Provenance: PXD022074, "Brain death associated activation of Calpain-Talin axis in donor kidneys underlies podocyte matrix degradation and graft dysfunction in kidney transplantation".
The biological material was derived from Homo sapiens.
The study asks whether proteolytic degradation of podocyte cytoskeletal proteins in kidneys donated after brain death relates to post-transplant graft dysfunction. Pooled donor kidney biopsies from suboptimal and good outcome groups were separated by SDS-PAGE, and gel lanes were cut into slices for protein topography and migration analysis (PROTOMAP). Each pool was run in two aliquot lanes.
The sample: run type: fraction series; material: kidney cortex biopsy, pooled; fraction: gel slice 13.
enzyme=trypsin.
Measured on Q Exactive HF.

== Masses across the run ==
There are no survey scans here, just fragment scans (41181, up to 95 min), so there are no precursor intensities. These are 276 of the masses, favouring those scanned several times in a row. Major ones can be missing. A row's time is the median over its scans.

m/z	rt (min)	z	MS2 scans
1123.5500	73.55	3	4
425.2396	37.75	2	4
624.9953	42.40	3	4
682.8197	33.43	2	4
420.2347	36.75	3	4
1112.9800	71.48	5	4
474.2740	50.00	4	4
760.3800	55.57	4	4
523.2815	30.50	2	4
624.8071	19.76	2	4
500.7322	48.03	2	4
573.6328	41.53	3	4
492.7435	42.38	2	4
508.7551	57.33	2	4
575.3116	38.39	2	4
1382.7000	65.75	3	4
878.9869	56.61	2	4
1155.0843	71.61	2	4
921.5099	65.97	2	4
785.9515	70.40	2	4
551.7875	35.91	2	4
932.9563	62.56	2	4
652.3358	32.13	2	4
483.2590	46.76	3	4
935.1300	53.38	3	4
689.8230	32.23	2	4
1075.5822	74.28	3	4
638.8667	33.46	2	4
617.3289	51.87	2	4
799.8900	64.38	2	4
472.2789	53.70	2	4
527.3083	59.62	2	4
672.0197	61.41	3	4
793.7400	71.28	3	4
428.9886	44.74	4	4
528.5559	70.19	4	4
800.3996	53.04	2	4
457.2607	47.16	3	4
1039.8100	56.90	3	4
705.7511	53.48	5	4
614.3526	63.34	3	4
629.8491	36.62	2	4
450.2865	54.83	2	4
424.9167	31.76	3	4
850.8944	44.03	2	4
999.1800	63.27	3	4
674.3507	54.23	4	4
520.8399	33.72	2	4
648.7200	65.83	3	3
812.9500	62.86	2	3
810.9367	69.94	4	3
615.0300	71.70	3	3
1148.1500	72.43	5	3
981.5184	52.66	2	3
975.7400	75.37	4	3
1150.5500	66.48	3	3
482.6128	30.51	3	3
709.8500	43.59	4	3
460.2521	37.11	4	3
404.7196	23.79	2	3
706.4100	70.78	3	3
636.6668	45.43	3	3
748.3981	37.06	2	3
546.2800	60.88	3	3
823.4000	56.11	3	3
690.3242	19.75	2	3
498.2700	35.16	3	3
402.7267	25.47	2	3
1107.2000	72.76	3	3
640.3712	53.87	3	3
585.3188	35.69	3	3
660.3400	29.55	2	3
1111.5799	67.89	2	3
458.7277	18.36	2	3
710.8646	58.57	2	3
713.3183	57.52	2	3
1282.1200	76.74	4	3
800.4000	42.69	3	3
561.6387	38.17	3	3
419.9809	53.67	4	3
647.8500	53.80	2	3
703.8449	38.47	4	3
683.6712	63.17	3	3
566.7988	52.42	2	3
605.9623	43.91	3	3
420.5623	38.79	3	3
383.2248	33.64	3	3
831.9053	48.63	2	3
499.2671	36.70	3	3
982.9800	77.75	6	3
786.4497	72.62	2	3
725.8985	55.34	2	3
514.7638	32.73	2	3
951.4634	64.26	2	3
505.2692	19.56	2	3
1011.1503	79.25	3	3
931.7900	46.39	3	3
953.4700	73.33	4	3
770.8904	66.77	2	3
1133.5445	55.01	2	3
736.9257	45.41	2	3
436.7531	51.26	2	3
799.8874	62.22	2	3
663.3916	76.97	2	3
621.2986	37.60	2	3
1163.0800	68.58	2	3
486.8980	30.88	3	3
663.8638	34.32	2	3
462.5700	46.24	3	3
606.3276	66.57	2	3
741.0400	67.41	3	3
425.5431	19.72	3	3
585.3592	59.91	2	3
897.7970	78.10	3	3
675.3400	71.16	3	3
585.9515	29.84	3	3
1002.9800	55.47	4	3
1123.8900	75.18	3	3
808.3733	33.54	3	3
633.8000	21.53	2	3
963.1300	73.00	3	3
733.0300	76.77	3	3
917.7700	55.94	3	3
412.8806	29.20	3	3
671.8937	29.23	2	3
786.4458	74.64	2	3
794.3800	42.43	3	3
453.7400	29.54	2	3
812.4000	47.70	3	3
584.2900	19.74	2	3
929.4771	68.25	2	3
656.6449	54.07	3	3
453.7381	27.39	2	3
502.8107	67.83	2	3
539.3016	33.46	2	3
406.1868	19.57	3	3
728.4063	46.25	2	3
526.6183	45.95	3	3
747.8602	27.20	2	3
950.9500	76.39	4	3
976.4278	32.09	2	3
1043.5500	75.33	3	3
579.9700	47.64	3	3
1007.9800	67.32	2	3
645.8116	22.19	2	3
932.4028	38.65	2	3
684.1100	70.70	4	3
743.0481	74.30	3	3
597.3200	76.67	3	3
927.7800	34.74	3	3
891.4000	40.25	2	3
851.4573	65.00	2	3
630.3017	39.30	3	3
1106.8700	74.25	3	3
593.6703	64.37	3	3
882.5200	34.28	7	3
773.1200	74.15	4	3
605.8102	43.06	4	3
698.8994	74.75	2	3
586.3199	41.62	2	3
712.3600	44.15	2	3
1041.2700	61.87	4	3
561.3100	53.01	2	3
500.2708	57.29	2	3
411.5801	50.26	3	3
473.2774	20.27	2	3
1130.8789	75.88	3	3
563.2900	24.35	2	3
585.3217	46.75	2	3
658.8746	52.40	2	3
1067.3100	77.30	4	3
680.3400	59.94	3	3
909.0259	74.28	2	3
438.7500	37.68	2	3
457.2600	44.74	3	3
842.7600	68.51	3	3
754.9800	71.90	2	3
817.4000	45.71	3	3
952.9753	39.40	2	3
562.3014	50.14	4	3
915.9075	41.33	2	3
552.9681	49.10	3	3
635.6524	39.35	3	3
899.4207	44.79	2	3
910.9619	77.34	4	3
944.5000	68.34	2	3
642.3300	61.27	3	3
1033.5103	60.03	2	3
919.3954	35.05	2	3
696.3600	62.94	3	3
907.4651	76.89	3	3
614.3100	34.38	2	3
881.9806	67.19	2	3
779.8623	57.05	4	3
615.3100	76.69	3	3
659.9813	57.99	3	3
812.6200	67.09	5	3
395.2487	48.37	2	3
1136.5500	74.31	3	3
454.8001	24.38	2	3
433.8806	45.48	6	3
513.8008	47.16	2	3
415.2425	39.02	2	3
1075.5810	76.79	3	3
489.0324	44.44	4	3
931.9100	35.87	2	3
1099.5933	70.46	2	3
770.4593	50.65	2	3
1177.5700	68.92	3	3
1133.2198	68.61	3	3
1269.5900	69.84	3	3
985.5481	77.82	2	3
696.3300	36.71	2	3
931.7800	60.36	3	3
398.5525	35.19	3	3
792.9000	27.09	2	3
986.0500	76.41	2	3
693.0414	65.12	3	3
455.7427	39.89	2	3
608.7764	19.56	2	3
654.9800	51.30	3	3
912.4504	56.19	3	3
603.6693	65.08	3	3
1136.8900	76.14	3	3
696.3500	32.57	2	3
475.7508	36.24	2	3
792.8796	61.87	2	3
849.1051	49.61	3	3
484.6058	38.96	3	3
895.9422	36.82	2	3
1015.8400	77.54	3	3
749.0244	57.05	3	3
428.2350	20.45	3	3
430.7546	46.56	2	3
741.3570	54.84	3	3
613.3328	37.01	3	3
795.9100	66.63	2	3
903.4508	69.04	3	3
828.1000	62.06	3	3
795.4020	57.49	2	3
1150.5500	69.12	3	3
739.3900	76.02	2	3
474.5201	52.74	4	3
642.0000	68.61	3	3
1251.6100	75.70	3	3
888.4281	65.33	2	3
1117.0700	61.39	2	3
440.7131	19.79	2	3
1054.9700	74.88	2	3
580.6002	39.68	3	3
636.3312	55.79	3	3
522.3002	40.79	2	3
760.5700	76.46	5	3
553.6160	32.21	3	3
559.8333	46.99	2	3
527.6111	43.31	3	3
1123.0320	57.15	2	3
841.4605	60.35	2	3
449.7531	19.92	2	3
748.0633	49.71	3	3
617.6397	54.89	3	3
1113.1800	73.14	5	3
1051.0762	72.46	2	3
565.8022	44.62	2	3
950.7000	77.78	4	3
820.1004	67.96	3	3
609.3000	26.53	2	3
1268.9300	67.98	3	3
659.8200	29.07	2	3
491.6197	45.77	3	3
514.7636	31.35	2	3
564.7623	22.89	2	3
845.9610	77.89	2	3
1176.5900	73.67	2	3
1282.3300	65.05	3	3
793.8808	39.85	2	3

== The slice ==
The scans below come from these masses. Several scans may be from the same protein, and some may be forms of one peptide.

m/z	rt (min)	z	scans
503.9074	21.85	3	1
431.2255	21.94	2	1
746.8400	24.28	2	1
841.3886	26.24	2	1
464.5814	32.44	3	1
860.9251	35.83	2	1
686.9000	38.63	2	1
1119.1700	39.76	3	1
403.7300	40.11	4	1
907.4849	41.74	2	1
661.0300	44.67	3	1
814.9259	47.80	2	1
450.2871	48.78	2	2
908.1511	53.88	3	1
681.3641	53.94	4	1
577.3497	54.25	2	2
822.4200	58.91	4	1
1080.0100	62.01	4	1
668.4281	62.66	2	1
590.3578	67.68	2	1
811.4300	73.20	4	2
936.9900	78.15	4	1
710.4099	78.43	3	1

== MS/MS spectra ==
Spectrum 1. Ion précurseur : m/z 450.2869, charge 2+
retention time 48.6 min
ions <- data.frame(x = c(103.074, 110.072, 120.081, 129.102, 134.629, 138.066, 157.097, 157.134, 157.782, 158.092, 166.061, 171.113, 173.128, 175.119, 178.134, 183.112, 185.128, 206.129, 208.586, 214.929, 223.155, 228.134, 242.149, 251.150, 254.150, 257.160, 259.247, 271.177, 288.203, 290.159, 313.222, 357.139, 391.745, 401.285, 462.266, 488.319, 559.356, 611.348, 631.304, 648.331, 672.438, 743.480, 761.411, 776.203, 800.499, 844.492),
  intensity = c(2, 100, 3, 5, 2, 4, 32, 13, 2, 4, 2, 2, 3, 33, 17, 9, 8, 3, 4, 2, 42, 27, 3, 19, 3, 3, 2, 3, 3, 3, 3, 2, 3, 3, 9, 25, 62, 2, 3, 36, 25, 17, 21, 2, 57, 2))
What it could be:
1) VGALASLIR (99%)
Annotation: 129.102 is a2, 157.097 is b2, 157.134 is internal AL-CO, 158.092 is y1-NH3, 175.119 is y1, 185.128 is internal AL, 228.134 is b3, 242.149 is internal GAL, 271.177 is y2-NH3, 288.203 is y2, 391.745 is y8-H2O 2+, 401.285 is y3, 488.319 is y4, 559.356 is y5, 672.438 is y6, 743.480 is y7, 800.499 is y8

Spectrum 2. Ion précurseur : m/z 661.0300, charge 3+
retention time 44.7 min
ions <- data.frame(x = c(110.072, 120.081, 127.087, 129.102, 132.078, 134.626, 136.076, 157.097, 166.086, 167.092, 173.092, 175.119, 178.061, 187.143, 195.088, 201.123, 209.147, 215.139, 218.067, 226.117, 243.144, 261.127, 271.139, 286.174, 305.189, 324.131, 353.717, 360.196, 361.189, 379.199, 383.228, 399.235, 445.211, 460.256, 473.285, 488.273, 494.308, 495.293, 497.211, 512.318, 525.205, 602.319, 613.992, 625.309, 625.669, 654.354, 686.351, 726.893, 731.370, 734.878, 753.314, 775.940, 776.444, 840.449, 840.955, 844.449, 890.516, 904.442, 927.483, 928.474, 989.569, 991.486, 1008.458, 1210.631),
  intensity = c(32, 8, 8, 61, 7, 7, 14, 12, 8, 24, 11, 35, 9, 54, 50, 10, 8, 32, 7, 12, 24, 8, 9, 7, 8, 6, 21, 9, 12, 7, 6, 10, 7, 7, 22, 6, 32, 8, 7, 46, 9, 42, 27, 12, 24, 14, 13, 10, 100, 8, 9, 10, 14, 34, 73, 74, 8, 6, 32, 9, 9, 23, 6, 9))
What it could be: no confident match

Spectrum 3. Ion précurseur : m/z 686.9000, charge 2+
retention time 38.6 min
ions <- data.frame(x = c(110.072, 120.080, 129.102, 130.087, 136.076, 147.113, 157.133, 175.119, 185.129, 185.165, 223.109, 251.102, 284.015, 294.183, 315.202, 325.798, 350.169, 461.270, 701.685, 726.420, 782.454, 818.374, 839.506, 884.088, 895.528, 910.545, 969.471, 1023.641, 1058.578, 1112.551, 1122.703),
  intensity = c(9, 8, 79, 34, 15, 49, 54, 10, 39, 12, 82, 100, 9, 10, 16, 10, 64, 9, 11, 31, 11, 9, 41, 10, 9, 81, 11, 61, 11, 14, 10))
What it could be:
1) SYVLALGRPTPAK (99%)
Annotation: 129.102 is y1-H2O, 130.087 is y1-NH3, 136.076 is immonium Y, 147.113 is y1, 157.133 is internal LA-CO, 185.129 is internal LA, 223.109 is a2, 251.102 is b2, 315.202 is y3, 350.169 is b3, 726.420 is y7, 839.506 is y8, 910.545 is y9, 1023.641 is y10, 1122.703 is y11

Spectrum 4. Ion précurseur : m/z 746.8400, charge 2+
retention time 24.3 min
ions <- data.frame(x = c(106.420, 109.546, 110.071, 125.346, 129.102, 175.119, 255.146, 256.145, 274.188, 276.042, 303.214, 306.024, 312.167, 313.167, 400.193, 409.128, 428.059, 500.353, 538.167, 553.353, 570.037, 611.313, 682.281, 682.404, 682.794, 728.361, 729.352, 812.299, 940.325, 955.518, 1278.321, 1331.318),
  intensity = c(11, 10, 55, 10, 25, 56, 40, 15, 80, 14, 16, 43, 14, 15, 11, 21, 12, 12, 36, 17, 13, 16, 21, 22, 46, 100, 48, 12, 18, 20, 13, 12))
What it could be:
1) [Gln->pyro-Glu]-QC[Carbamidomethyl]HEC[Carbamidomethyl]IEHIRK (99%)
Annotation: 110.071 is immonium H, 129.102 is y1-H2O, 303.214 is y2, 409.128 is b3, 538.167 is b4, 553.353 is y4, 611.313 is y9 2+, 682.404 is y5, 940.325 is b7, 955.518 is y7

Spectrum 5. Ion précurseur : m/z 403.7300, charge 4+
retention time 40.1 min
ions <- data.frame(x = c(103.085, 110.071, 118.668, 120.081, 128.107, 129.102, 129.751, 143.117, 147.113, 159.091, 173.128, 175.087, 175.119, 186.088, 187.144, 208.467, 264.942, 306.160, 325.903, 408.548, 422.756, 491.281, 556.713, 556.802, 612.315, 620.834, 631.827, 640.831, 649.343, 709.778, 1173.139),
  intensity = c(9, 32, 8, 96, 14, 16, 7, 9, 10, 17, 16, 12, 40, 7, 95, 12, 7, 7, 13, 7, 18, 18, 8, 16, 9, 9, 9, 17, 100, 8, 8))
What it could be:
1) VTLGQMHGLLTERR via the M+1 peak (99%)
Annotation: 110.071 is immonium H, 173.128 is a2, 175.119 is y1, 186.088 is internal GQ, 422.756 is y7 2+, 491.281 is y8 2+, 556.802 is y9 2+, 612.315 is b6-H2O, 620.834 is y10 2+, 631.827 is b12-H2O 2+, 640.831 is b12 2+, 649.343 is y11 2+

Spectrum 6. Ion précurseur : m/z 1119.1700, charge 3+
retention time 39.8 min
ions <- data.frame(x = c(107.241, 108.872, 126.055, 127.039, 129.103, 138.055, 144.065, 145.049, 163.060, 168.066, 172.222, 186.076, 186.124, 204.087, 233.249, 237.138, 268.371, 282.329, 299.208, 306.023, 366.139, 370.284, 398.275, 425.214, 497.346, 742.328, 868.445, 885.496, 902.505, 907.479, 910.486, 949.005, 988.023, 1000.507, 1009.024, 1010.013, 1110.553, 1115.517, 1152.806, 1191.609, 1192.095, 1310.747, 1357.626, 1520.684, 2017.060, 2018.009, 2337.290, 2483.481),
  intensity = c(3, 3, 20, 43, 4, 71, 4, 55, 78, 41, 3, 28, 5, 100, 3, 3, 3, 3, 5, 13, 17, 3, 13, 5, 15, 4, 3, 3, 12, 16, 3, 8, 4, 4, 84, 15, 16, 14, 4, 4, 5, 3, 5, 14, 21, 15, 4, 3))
What it could be:
1) GKIVVYNQPYIN[Glycan:HexNAc2Hex7]YSR via the M+1 peak (90%)
Annotation: 138.055 is HexNAc fragment, 144.065 is HexNAc fragment, 168.066 is HexNAc-2H2O, 186.076 is HexNAc-H2O, 186.124 is b2, 204.087 is HexNAc, 299.208 is b3, 366.139 is HexHexNAc, 370.284 is a4, 398.275 is b4, 425.214 is y3, 497.346 is b5, 885.496 is b8-NH3, 902.505 is b8, 907.479 is Y0 2+, 1009.024 is Y1 2+, 1110.553 is Y2 2+, 1191.609 is Y3 2+, 2017.060 is Y1

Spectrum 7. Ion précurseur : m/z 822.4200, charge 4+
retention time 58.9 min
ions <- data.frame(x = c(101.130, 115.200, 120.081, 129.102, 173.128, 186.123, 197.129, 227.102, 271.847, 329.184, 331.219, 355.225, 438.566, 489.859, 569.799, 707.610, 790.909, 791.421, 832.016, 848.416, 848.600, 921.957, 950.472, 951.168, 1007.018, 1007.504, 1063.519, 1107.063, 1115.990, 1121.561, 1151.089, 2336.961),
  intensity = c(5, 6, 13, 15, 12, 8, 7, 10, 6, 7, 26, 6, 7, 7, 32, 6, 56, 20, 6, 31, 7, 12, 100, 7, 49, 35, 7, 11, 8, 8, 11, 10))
What it could be:
1) VPEFDGKNVSSILGFDSNQLPANAPIEDRR via the M+1 peak (80%)
2) VPEFDGKN[Deamidated]VSSILGFDSNQLPANAPIEDRR (10%)
Either deamidation, or the instrument picked a heavier isotope.
Annotation (first sequence): 120.081 is immonium F, 186.123 is internal GK, 197.129 is b2, 227.102 is internal PE, 331.219 is y2, 569.799 is y10 2+, 790.909 is y14 2+, 848.416 is y15 2+, 921.957 is y16 2+, 950.472 is y17 2+, 1007.018 is y18 2+, 1107.063 is y20 2+, 1121.561 is y10-NH3

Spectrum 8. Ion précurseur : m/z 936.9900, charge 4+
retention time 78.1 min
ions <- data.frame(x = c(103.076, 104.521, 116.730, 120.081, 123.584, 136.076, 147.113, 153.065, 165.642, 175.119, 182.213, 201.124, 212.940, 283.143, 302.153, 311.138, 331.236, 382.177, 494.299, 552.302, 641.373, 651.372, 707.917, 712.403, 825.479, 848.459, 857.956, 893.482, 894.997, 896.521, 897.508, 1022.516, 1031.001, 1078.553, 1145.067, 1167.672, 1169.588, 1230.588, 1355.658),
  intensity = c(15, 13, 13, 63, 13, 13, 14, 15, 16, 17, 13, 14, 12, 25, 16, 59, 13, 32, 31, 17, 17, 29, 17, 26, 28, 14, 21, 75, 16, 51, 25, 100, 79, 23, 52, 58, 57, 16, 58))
What it could be:
1) AALQESRPLHVVLGNEAC[Carbamidomethyl]DLDSTVSALALAFYLAK via the M+2 peak (90%)
Annotation: 120.081 is immonium F, 136.076 is immonium Y, 147.113 is y1, 201.124 is y2-NH3, 283.143 is internal FY-CO, 311.138 is internal FY, 331.236 is y3, 382.177 is internal AFY, 494.299 is y4, 552.302 is b10 2+, 641.373 is y5, 651.372 is b12 2+, 707.917 is b13 2+, 712.403 is y6, 825.479 is y7, 857.956 is b16 2+, 893.482 is b17 2+, 896.521 is y8, 1022.516 is b19-NH3 2+, 1031.001 is b19 2+, 1078.553 is b20-H2O 2+, 1145.067 is b21 2+, 1167.672 is y11, 1230.588 is b23-NH3 2+

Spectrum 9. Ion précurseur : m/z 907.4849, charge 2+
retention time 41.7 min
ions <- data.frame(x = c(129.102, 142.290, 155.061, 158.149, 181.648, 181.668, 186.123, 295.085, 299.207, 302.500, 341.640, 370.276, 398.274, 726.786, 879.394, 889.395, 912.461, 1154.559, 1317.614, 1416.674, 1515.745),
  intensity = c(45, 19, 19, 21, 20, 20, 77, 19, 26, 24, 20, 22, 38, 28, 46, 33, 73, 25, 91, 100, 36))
What it could be:
1) GKIVVYNQPYINYSR (90%)
Annotation: 186.123 is b2, 299.207 is b3, 398.274 is b4, 912.461 is y7, 1154.559 is y9, 1317.614 is y10, 1416.674 is y11, 1515.745 is y12

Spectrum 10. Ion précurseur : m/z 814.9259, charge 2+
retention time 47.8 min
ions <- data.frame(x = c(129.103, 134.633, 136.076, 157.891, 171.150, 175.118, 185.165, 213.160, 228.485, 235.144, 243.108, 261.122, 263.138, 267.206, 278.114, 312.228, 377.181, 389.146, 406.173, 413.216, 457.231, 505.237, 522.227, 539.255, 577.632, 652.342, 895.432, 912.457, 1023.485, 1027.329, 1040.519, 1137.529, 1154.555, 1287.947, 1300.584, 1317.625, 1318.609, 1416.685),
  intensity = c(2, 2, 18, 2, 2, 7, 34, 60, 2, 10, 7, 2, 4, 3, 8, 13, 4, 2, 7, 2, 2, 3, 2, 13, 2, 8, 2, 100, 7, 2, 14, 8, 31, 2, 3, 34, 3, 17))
Against scan 9, this peptide measures about 185.12 Da lighter. The peaks in common include scan 9's y7, y9, y10 and y11. Moved by the same mass: scan 9's b4 to 213.160 (b2 here).
What it could be:
1) IVVYNQPYINYSR (99%)
Annotation: 136.076 is immonium Y, 175.118 is y1, 185.165 is a2, 213.160 is b2, 235.144 is internal VY-CO, 243.108 is internal NQ, 261.122 is internal PY, 263.138 is internal VY, 278.114 is internal YN, 312.228 is b3, 377.181 is internal VYN, 406.173 is internal YNQ, 505.237 is internal VYNQ, 522.227 is y4-NH3, 539.255 is y4, 652.342 is y5, 895.432 is y7-NH3, 912.457 is y7, 1023.485 is y8-NH3, 1040.519 is y8, 1137.529 is y9-NH3, 1154.555 is y9, 1300.584 is y10-NH3, 1317.625 is y10, 1416.685 is y11

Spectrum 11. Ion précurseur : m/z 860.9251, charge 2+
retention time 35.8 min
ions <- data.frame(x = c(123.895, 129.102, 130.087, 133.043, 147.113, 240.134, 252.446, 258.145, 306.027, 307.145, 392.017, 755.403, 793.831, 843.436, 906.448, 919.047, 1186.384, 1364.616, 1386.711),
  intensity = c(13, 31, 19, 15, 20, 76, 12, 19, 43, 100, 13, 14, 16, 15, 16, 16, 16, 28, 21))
What it could be:
1) GTVVTNDRWGAGSIC[Carbamidomethyl]K (90%)
Annotation: 129.102 is y1-H2O, 130.087 is y1-NH3, 133.043 is immonium C(cam), 147.113 is y1, 240.134 is b3-H2O, 258.145 is b3, 307.145 is y2, 843.436 is b8

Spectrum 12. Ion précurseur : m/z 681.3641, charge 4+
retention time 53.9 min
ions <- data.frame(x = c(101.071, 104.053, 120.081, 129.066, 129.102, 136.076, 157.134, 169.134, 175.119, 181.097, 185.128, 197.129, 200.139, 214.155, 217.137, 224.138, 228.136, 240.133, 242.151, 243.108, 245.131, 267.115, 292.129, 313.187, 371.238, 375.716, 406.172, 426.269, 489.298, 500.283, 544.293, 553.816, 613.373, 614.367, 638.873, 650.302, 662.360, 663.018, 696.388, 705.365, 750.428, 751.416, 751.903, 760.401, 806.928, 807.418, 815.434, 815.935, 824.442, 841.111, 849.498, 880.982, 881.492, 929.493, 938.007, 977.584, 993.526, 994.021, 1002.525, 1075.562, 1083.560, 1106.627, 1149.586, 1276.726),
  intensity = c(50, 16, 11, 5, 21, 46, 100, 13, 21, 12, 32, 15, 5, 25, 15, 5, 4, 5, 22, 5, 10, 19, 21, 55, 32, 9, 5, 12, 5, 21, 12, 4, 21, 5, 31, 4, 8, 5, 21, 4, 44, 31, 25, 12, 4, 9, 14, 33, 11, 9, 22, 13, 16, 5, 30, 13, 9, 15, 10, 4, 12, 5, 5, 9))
What it could be:
1) AIQIMYQNLQQDGLEKVHLEPVR (99%)
Annotation: 101.071 is immonium Q, 104.053 is immonium M, 136.076 is immonium Y, 157.134 is a2, 169.134 is internal PV-CO, 175.119 is y1, 185.128 is b2, 197.129 is internal PV, 200.139 is internal NL-CO, 214.155 is internal IQ-CO, 217.137 is internal IM-CO, 228.136 is internal NL, 242.151 is internal IQ, 243.108 is internal QN, 245.131 is internal IM, 292.129 is internal YQ, 313.187 is b3, 371.238 is y3, 375.716 is y6 2+, 406.172 is internal YQN, 426.269 is b4, 489.298 is y8 2+, 500.283 is y4, 553.816 is y9 2+, 613.373 is y5, 638.873 is y11 2+, 696.388 is y12 2+, 750.428 is y6, 751.416 is y13-H2O 2+, 751.903 is y13-NH3 2+, 760.401 is y13 2+, 815.434 is y14-H2O 2+, 815.935 is y14-NH3 2+, 824.442 is y14 2+, 849.498 is y7, 880.982 is y15 2+, 929.493 is y16-NH3 2+, 938.007 is y16 2+, 977.584 is y8, 993.526 is y17-NH3 2+, 994.021 is y17-NH3 2+ M+1, 1075.562 is b9, 1083.560 is y18 2+, 1106.627 is y9, 1276.726 is y11

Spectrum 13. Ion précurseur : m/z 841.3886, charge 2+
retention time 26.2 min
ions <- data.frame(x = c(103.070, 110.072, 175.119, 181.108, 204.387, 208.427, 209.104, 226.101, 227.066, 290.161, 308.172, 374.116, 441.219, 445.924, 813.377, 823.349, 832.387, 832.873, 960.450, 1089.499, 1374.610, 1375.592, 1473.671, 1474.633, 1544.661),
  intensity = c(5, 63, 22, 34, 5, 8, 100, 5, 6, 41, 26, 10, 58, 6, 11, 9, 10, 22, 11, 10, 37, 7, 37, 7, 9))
What it could be:
1) HAVGNNEFGTVDHER (99%)
Annotation: 110.072 is immonium H, 175.119 is y1, 181.108 is a2, 209.104 is b2, 290.161 is b3-H2O, 308.172 is b3, 441.219 is y3, 813.377 is y7, 832.387 is prec-H2O 2+, 832.873 is prec-NH3 2+, 960.450 is y8, 1089.499 is y9, 1374.610 is y12, 1473.671 is y13

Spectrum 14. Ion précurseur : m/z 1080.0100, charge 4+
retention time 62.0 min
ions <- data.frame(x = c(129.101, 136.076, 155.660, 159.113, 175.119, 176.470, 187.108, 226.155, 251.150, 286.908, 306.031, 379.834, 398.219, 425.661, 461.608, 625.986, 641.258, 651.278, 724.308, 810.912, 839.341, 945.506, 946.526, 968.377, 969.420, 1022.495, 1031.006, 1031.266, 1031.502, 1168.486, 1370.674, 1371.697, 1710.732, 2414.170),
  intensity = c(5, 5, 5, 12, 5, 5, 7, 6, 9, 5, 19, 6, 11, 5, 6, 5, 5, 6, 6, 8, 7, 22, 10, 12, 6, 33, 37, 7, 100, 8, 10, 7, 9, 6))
What it could be:
1) SVASFSIYSPHTGIQEYQDGVPKIPTAC[Carbamidomethyl]ITVEDAEMMSR via the M+2 peak (40%)
2) SVASFSIYSPHTGIQ[Deamidated]EYQDGVPKIPTAC[Carbamidomethyl]ITVEDAEMMSR via the M+1 peak (10%)
3) SVASFSIYSPHTGIQEYQ[Deamidated]DGVPKIPTAC[Carbamidomethyl]ITVEDAEMMSR via the M+1 peak (10%)
4) something else (40%)
Either deamidation, or the instrument picked a heavier isotope.
Annotation (first sequence): 136.076 is immonium Y, 159.113 is a2, 175.119 is y1, 187.108 is b2, 724.308 is y6, 839.341 is y7, 968.377 is y8, 1168.486 is y10, 1710.732 is y15

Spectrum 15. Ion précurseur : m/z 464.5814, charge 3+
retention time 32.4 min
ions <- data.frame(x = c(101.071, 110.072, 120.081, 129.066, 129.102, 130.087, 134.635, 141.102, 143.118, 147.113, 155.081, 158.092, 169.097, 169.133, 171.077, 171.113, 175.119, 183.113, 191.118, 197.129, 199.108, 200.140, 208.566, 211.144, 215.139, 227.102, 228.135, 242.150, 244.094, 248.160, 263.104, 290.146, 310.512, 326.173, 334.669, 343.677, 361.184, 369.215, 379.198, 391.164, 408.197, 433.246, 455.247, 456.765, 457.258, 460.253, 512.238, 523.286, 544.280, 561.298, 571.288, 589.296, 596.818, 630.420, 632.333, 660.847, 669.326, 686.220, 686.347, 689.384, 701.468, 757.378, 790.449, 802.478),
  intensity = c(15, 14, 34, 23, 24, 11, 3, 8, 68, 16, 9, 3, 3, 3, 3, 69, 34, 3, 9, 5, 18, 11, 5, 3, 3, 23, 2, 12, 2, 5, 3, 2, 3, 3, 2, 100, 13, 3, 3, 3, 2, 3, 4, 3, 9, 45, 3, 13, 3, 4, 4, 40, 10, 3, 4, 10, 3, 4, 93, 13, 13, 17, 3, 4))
What it could be:
1) AGAFDQLKQNATK (99%)
Annotation: 101.071 is a2, 120.081 is immonium F, 129.066 is b2, 129.102 is y1-H2O, 130.087 is y1-NH3, 147.113 is y1, 248.160 is y2, 456.765 is y8-H2O 2+, 457.258 is y8-NH3 2+, 523.286 is y9 2+, 561.298 is y5, 596.818 is y10 2+, 632.333 is y11 2+, 660.847 is y12 2+, 802.478 is y7
Looks chimeric with: GLAPEVADR (2+, m/z 464.25): 171.113 is b2, 175.119 is y1, 242.150 is b3, 290.146 is y2, 361.184 is y3, 460.253 is y4, 589.296 is y5, 686.347 is y6, 757.378 is y7

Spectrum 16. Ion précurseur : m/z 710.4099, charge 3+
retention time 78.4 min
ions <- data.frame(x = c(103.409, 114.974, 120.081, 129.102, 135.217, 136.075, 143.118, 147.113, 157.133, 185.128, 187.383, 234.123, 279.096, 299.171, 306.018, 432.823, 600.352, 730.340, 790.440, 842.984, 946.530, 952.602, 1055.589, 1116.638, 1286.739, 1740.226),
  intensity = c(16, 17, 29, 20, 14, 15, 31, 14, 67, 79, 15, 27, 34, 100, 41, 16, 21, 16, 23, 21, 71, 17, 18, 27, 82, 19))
What it could be:
1) LANFGGLAVGLGLGVLAEMAKK (90%)
Annotation: 120.081 is immonium F, 129.102 is y1-H2O, 147.113 is y1, 157.133 is a2, 185.128 is b2, 299.171 is b3, 790.440 is y7, 946.530 is y9, 1116.638 is y11, 1286.739 is y13

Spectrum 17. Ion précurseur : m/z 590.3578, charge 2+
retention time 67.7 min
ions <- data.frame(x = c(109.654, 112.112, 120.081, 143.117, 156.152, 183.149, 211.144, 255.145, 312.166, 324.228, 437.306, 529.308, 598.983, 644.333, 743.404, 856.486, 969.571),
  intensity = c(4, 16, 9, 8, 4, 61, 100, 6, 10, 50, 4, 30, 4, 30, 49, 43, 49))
What it could be:
1) [Delta:H(2)C(2)]-LALLVDTVGPR (85%)
2) something else (15%)
Annotation: 112.112 is a1, 183.149 is a2, 211.144 is b2, 255.145 is y2-NH3, 312.166 is y3-NH3, 324.228 is b3, 529.308 is y5, 644.333 is y6, 743.404 is y7, 856.486 is y8, 969.571 is y9

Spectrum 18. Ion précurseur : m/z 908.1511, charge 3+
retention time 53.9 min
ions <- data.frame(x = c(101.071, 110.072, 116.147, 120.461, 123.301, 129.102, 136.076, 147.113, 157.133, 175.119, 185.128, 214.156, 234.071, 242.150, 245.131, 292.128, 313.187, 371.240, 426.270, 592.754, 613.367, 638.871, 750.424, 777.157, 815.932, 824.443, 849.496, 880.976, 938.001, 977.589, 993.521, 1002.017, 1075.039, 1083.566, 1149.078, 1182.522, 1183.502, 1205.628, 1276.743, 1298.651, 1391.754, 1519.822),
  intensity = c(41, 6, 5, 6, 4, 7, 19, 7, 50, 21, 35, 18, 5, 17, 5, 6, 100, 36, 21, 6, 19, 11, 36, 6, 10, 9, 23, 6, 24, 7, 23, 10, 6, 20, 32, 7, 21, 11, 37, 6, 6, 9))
The same neutral mass as scan 12, at another charge and at about the same time. The peaks in common include scan 12's y7, y8, y11, y11 2+, y14 2+, y15 2+, y16 2+ and y18 2+.
What it could be:
1) AIQIMYQNLQQDGLEKVHLEPVR (99%)
Annotation: 101.071 is immonium Q, 110.072 is immonium H, 136.076 is immonium Y, 157.133 is a2, 175.119 is y1, 185.128 is b2, 214.156 is internal IQ-CO, 242.150 is internal IQ, 245.131 is internal IM, 292.128 is internal YQ, 313.187 is b3, 371.240 is y3, 426.270 is b4, 613.367 is y5, 638.871 is y11 2+, 750.424 is y6, 815.932 is y14-NH3 2+, 824.443 is y14 2+, 849.496 is y7, 880.976 is y15 2+, 938.001 is y16 2+, 977.589 is y8, 993.521 is y17-NH3 2+, 1075.039 is y18-NH3 2+, 1083.566 is y18 2+, 1149.078 is y19 2+, 1205.628 is y20 2+, 1276.743 is y11, 1391.754 is y12, 1519.822 is y13

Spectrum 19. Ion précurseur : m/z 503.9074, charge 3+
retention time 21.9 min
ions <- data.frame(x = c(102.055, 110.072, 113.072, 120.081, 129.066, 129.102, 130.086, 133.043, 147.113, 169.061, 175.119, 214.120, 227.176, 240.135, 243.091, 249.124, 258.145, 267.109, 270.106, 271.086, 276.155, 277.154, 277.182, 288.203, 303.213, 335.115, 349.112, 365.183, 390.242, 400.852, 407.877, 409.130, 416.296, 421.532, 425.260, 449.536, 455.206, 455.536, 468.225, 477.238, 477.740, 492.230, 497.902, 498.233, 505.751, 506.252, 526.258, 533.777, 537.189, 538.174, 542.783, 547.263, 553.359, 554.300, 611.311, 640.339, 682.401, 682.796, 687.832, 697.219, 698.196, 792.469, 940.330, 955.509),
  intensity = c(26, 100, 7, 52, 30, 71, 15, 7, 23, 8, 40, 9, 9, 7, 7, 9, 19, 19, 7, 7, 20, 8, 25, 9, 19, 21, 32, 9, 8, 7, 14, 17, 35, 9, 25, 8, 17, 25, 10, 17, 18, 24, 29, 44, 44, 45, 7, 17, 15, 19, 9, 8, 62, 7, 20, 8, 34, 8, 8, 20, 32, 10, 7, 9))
Against scan 4, this peptide measures about 17.03 Da heavier. Recurring here: scan 4's y2, y4, y5, y7 and y9 2+.
What it could be:
1) QC[Carbamidomethyl]HEC[Carbamidomethyl]IEHIRK (99%)
Annotation: 102.055 is immonium E, 110.072 is immonium H, 129.102 is y1-H2O, 130.086 is y1-NH3, 133.043 is immonium C(cam), 147.113 is y1, 267.109 is internal HE, 271.086 is b2-H2O, 277.182 is y4 2+, 303.213 is y2, 349.112 is b5-H2O 2+, 407.877 is y9 3+, 409.130 is b3-NH3, 416.296 is y3, 497.902 is prec-H2O 3+, 498.233 is prec-NH3 3+, 533.777 is y8-H2O 2+, 537.189 is b4-H2O, 538.174 is b4-NH3, 542.783 is y8 2+, 553.359 is y4, 611.311 is y9 2+, 682.401 is y5, 697.219 is b5-H2O, 698.196 is b5-NH3, 940.330 is b7-NH3, 955.509 is y7

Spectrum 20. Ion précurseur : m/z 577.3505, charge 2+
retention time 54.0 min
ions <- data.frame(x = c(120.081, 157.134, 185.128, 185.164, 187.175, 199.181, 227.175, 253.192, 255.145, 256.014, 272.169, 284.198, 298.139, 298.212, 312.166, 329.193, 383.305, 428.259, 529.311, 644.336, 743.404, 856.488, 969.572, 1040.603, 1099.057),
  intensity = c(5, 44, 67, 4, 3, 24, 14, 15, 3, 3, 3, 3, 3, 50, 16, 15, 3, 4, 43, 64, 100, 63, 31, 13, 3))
Relative to scan 17, this peptide measures about 26.01 Da lighter. Recurring here: scan 17's y5, y6, y7, y8 and y9. Moved by the same mass: scan 17's b2 to 185.128, b3 to 298.212.
What it could be:
1) LALLVDTVGPR (99%)
Annotation: 157.134 is a2, 185.128 is b2, 199.181 is internal LL-CO, 227.175 is internal LL, 255.145 is y2-NH3, 272.169 is y2, 298.212 is b3, 312.166 is y3-NH3, 329.193 is y3, 428.259 is y4, 529.311 is y5, 644.336 is y6, 743.404 is y7, 856.488 is y8, 969.572 is y9, 1040.603 is y10

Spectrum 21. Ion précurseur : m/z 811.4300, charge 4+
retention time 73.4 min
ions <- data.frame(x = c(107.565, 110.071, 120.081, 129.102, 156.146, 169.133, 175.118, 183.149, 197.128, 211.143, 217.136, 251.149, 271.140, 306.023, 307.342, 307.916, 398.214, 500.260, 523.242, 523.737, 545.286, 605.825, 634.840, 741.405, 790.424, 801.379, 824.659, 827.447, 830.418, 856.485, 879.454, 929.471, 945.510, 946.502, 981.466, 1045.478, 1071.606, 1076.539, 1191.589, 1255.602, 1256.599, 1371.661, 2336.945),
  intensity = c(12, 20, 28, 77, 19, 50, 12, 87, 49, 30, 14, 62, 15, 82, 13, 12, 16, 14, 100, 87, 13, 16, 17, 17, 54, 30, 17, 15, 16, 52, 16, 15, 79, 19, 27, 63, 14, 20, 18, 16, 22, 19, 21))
What it could be: no confident match

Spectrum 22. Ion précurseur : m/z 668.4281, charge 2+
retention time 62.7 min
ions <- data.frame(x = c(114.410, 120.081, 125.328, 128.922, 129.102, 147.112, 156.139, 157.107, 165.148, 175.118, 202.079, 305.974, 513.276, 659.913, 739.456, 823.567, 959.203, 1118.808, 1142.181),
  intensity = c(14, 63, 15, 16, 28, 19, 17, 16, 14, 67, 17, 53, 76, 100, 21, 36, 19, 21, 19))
What it could be:
1) RIQDLIPVLLR (75%)
2) something else (25%)
Annotation: 157.107 is y1-H2O, 175.118 is y1, 513.276 is b4, 659.913 is prec-NH3 2+, 739.456 is b6, 823.567 is y7

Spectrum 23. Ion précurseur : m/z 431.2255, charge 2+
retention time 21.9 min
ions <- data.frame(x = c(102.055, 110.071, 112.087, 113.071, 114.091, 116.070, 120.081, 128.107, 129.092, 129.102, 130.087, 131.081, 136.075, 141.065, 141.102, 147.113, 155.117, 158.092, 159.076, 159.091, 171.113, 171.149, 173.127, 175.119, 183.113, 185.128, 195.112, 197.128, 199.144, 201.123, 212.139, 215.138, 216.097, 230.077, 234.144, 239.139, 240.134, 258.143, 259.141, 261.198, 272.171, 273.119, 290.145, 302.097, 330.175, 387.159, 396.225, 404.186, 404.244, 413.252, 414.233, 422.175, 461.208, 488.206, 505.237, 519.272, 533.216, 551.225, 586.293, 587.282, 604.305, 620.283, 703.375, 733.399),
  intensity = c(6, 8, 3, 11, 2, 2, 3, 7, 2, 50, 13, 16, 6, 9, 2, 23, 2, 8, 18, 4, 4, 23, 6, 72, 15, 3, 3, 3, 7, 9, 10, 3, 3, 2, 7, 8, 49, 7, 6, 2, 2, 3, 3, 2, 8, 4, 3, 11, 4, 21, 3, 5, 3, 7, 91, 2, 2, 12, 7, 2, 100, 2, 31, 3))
What it could be:
1) GTVVTNDR (99%)
Annotation: 112.087 is immonium R-NH3, 131.081 is a2, 141.065 is b2-H2O, 158.092 is y1-NH3, 159.076 is b2, 171.149 is internal VV-CO, 173.127 is internal TV-CO, 175.119 is y1, 183.113 is internal TV-H2O, 199.144 is internal VV, 201.123 is internal TV, 216.097 is internal TN, 230.077 is internal ND, 240.134 is b3-H2O, 258.143 is b3, 273.119 is y2-NH3, 290.145 is y2, 387.159 is y3-NH3, 404.186 is y3, 414.233 is internal VVTN, 488.206 is y4-NH3, 505.237 is y4, 586.293 is y5-H2O, 587.282 is y5-NH3, 604.305 is y5, 703.375 is y6

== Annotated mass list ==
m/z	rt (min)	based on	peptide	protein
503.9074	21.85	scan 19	QC[Carbamidomethyl]HEC[Carbamidomethyl]IEHIRK	CPVL
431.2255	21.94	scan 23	GTVVTNDR	FUCA2
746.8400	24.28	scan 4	[Gln->pyro-Glu]-QC[Carbamidomethyl]HEC[Carbamidomethyl]IEHIRK	CPVL
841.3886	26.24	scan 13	HAVGNNEFGTVDHER	PDP1
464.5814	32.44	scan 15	AGAFDQLKQNATK	SRP54
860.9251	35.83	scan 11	GTVVTNDRWGAGSIC[Carbamidomethyl]K	FUCA2
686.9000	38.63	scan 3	SYVLALGRPTPAK	DPH2
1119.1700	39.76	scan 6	GKIVVYNQPYIN[Glycan:HexNAc2Hex7]YSR via the M+1 peak	CPQ
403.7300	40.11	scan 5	VTLGQMHGLLTERR via the M+1 peak	PDP1
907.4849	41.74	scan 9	GKIVVYNQPYINYSR	CPQ
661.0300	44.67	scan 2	no label	-
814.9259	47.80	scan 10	IVVYNQPYINYSR	CPQ
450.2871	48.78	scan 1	VGALASLIR	CPQ
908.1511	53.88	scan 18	AIQIMYQNLQQDGLEKVHLEPVR	CPQ
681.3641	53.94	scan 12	AIQIMYQNLQQDGLEKVHLEPVR	CPQ
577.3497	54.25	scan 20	LALLVDTVGPR	CPQ
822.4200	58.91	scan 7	VPEFDGKNVSSILGFDSNQLPANAPIEDRR via the M+1 peak (uncertain)	PDP1
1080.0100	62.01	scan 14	SVASFSIYSPHTGIQEYQDGVPKIPTAC[Carbamidomethyl]ITVEDAEMMSR via the M+2 peak (only a guess)	CPQ, if the peptide is right
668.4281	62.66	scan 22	RIQDLIPVLLR (uncertain)	COQ8B, if the peptide is right
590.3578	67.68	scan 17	[Delta:H(2)C(2)]-LALLVDTVGPR	CPQ
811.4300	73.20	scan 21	no label	-
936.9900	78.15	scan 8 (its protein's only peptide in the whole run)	AALQESRPLHVVLGNEAC[Carbamidomethyl]DLDSTVSALALAFYLAK via the M+2 peak	PRUNE1 (rests on one peptide)
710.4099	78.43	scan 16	LANFGGLAVGLGLGVLAEMAKK	COQ8B

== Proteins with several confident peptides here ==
- Scans 1, 6, 9, 10, 12, 17, 18 and 20: 5 peptides of Carboxypeptidase Q (CPQ, Q9Y646). These scans cover residues 67-77, 87-109, 168-182 and 197-205 of its 472 residues. Scan 14 may belong here too.
- Scans 5, 7 and 13: 3 peptides of [Pyruvate dehydrogenase [acetyl-transferring]]-phosphatase 1, mitochondrial (PDP1, Q9P0J1). These scans cover residues 98-127, 453-466 and 485-499 of its 537 residues.
- Scans 11 and 23: 2 peptides of Plasma alpha-L-fucosidase (FUCA2, Q9BTY2). These scans cover residues 255-270 of its 467 residues.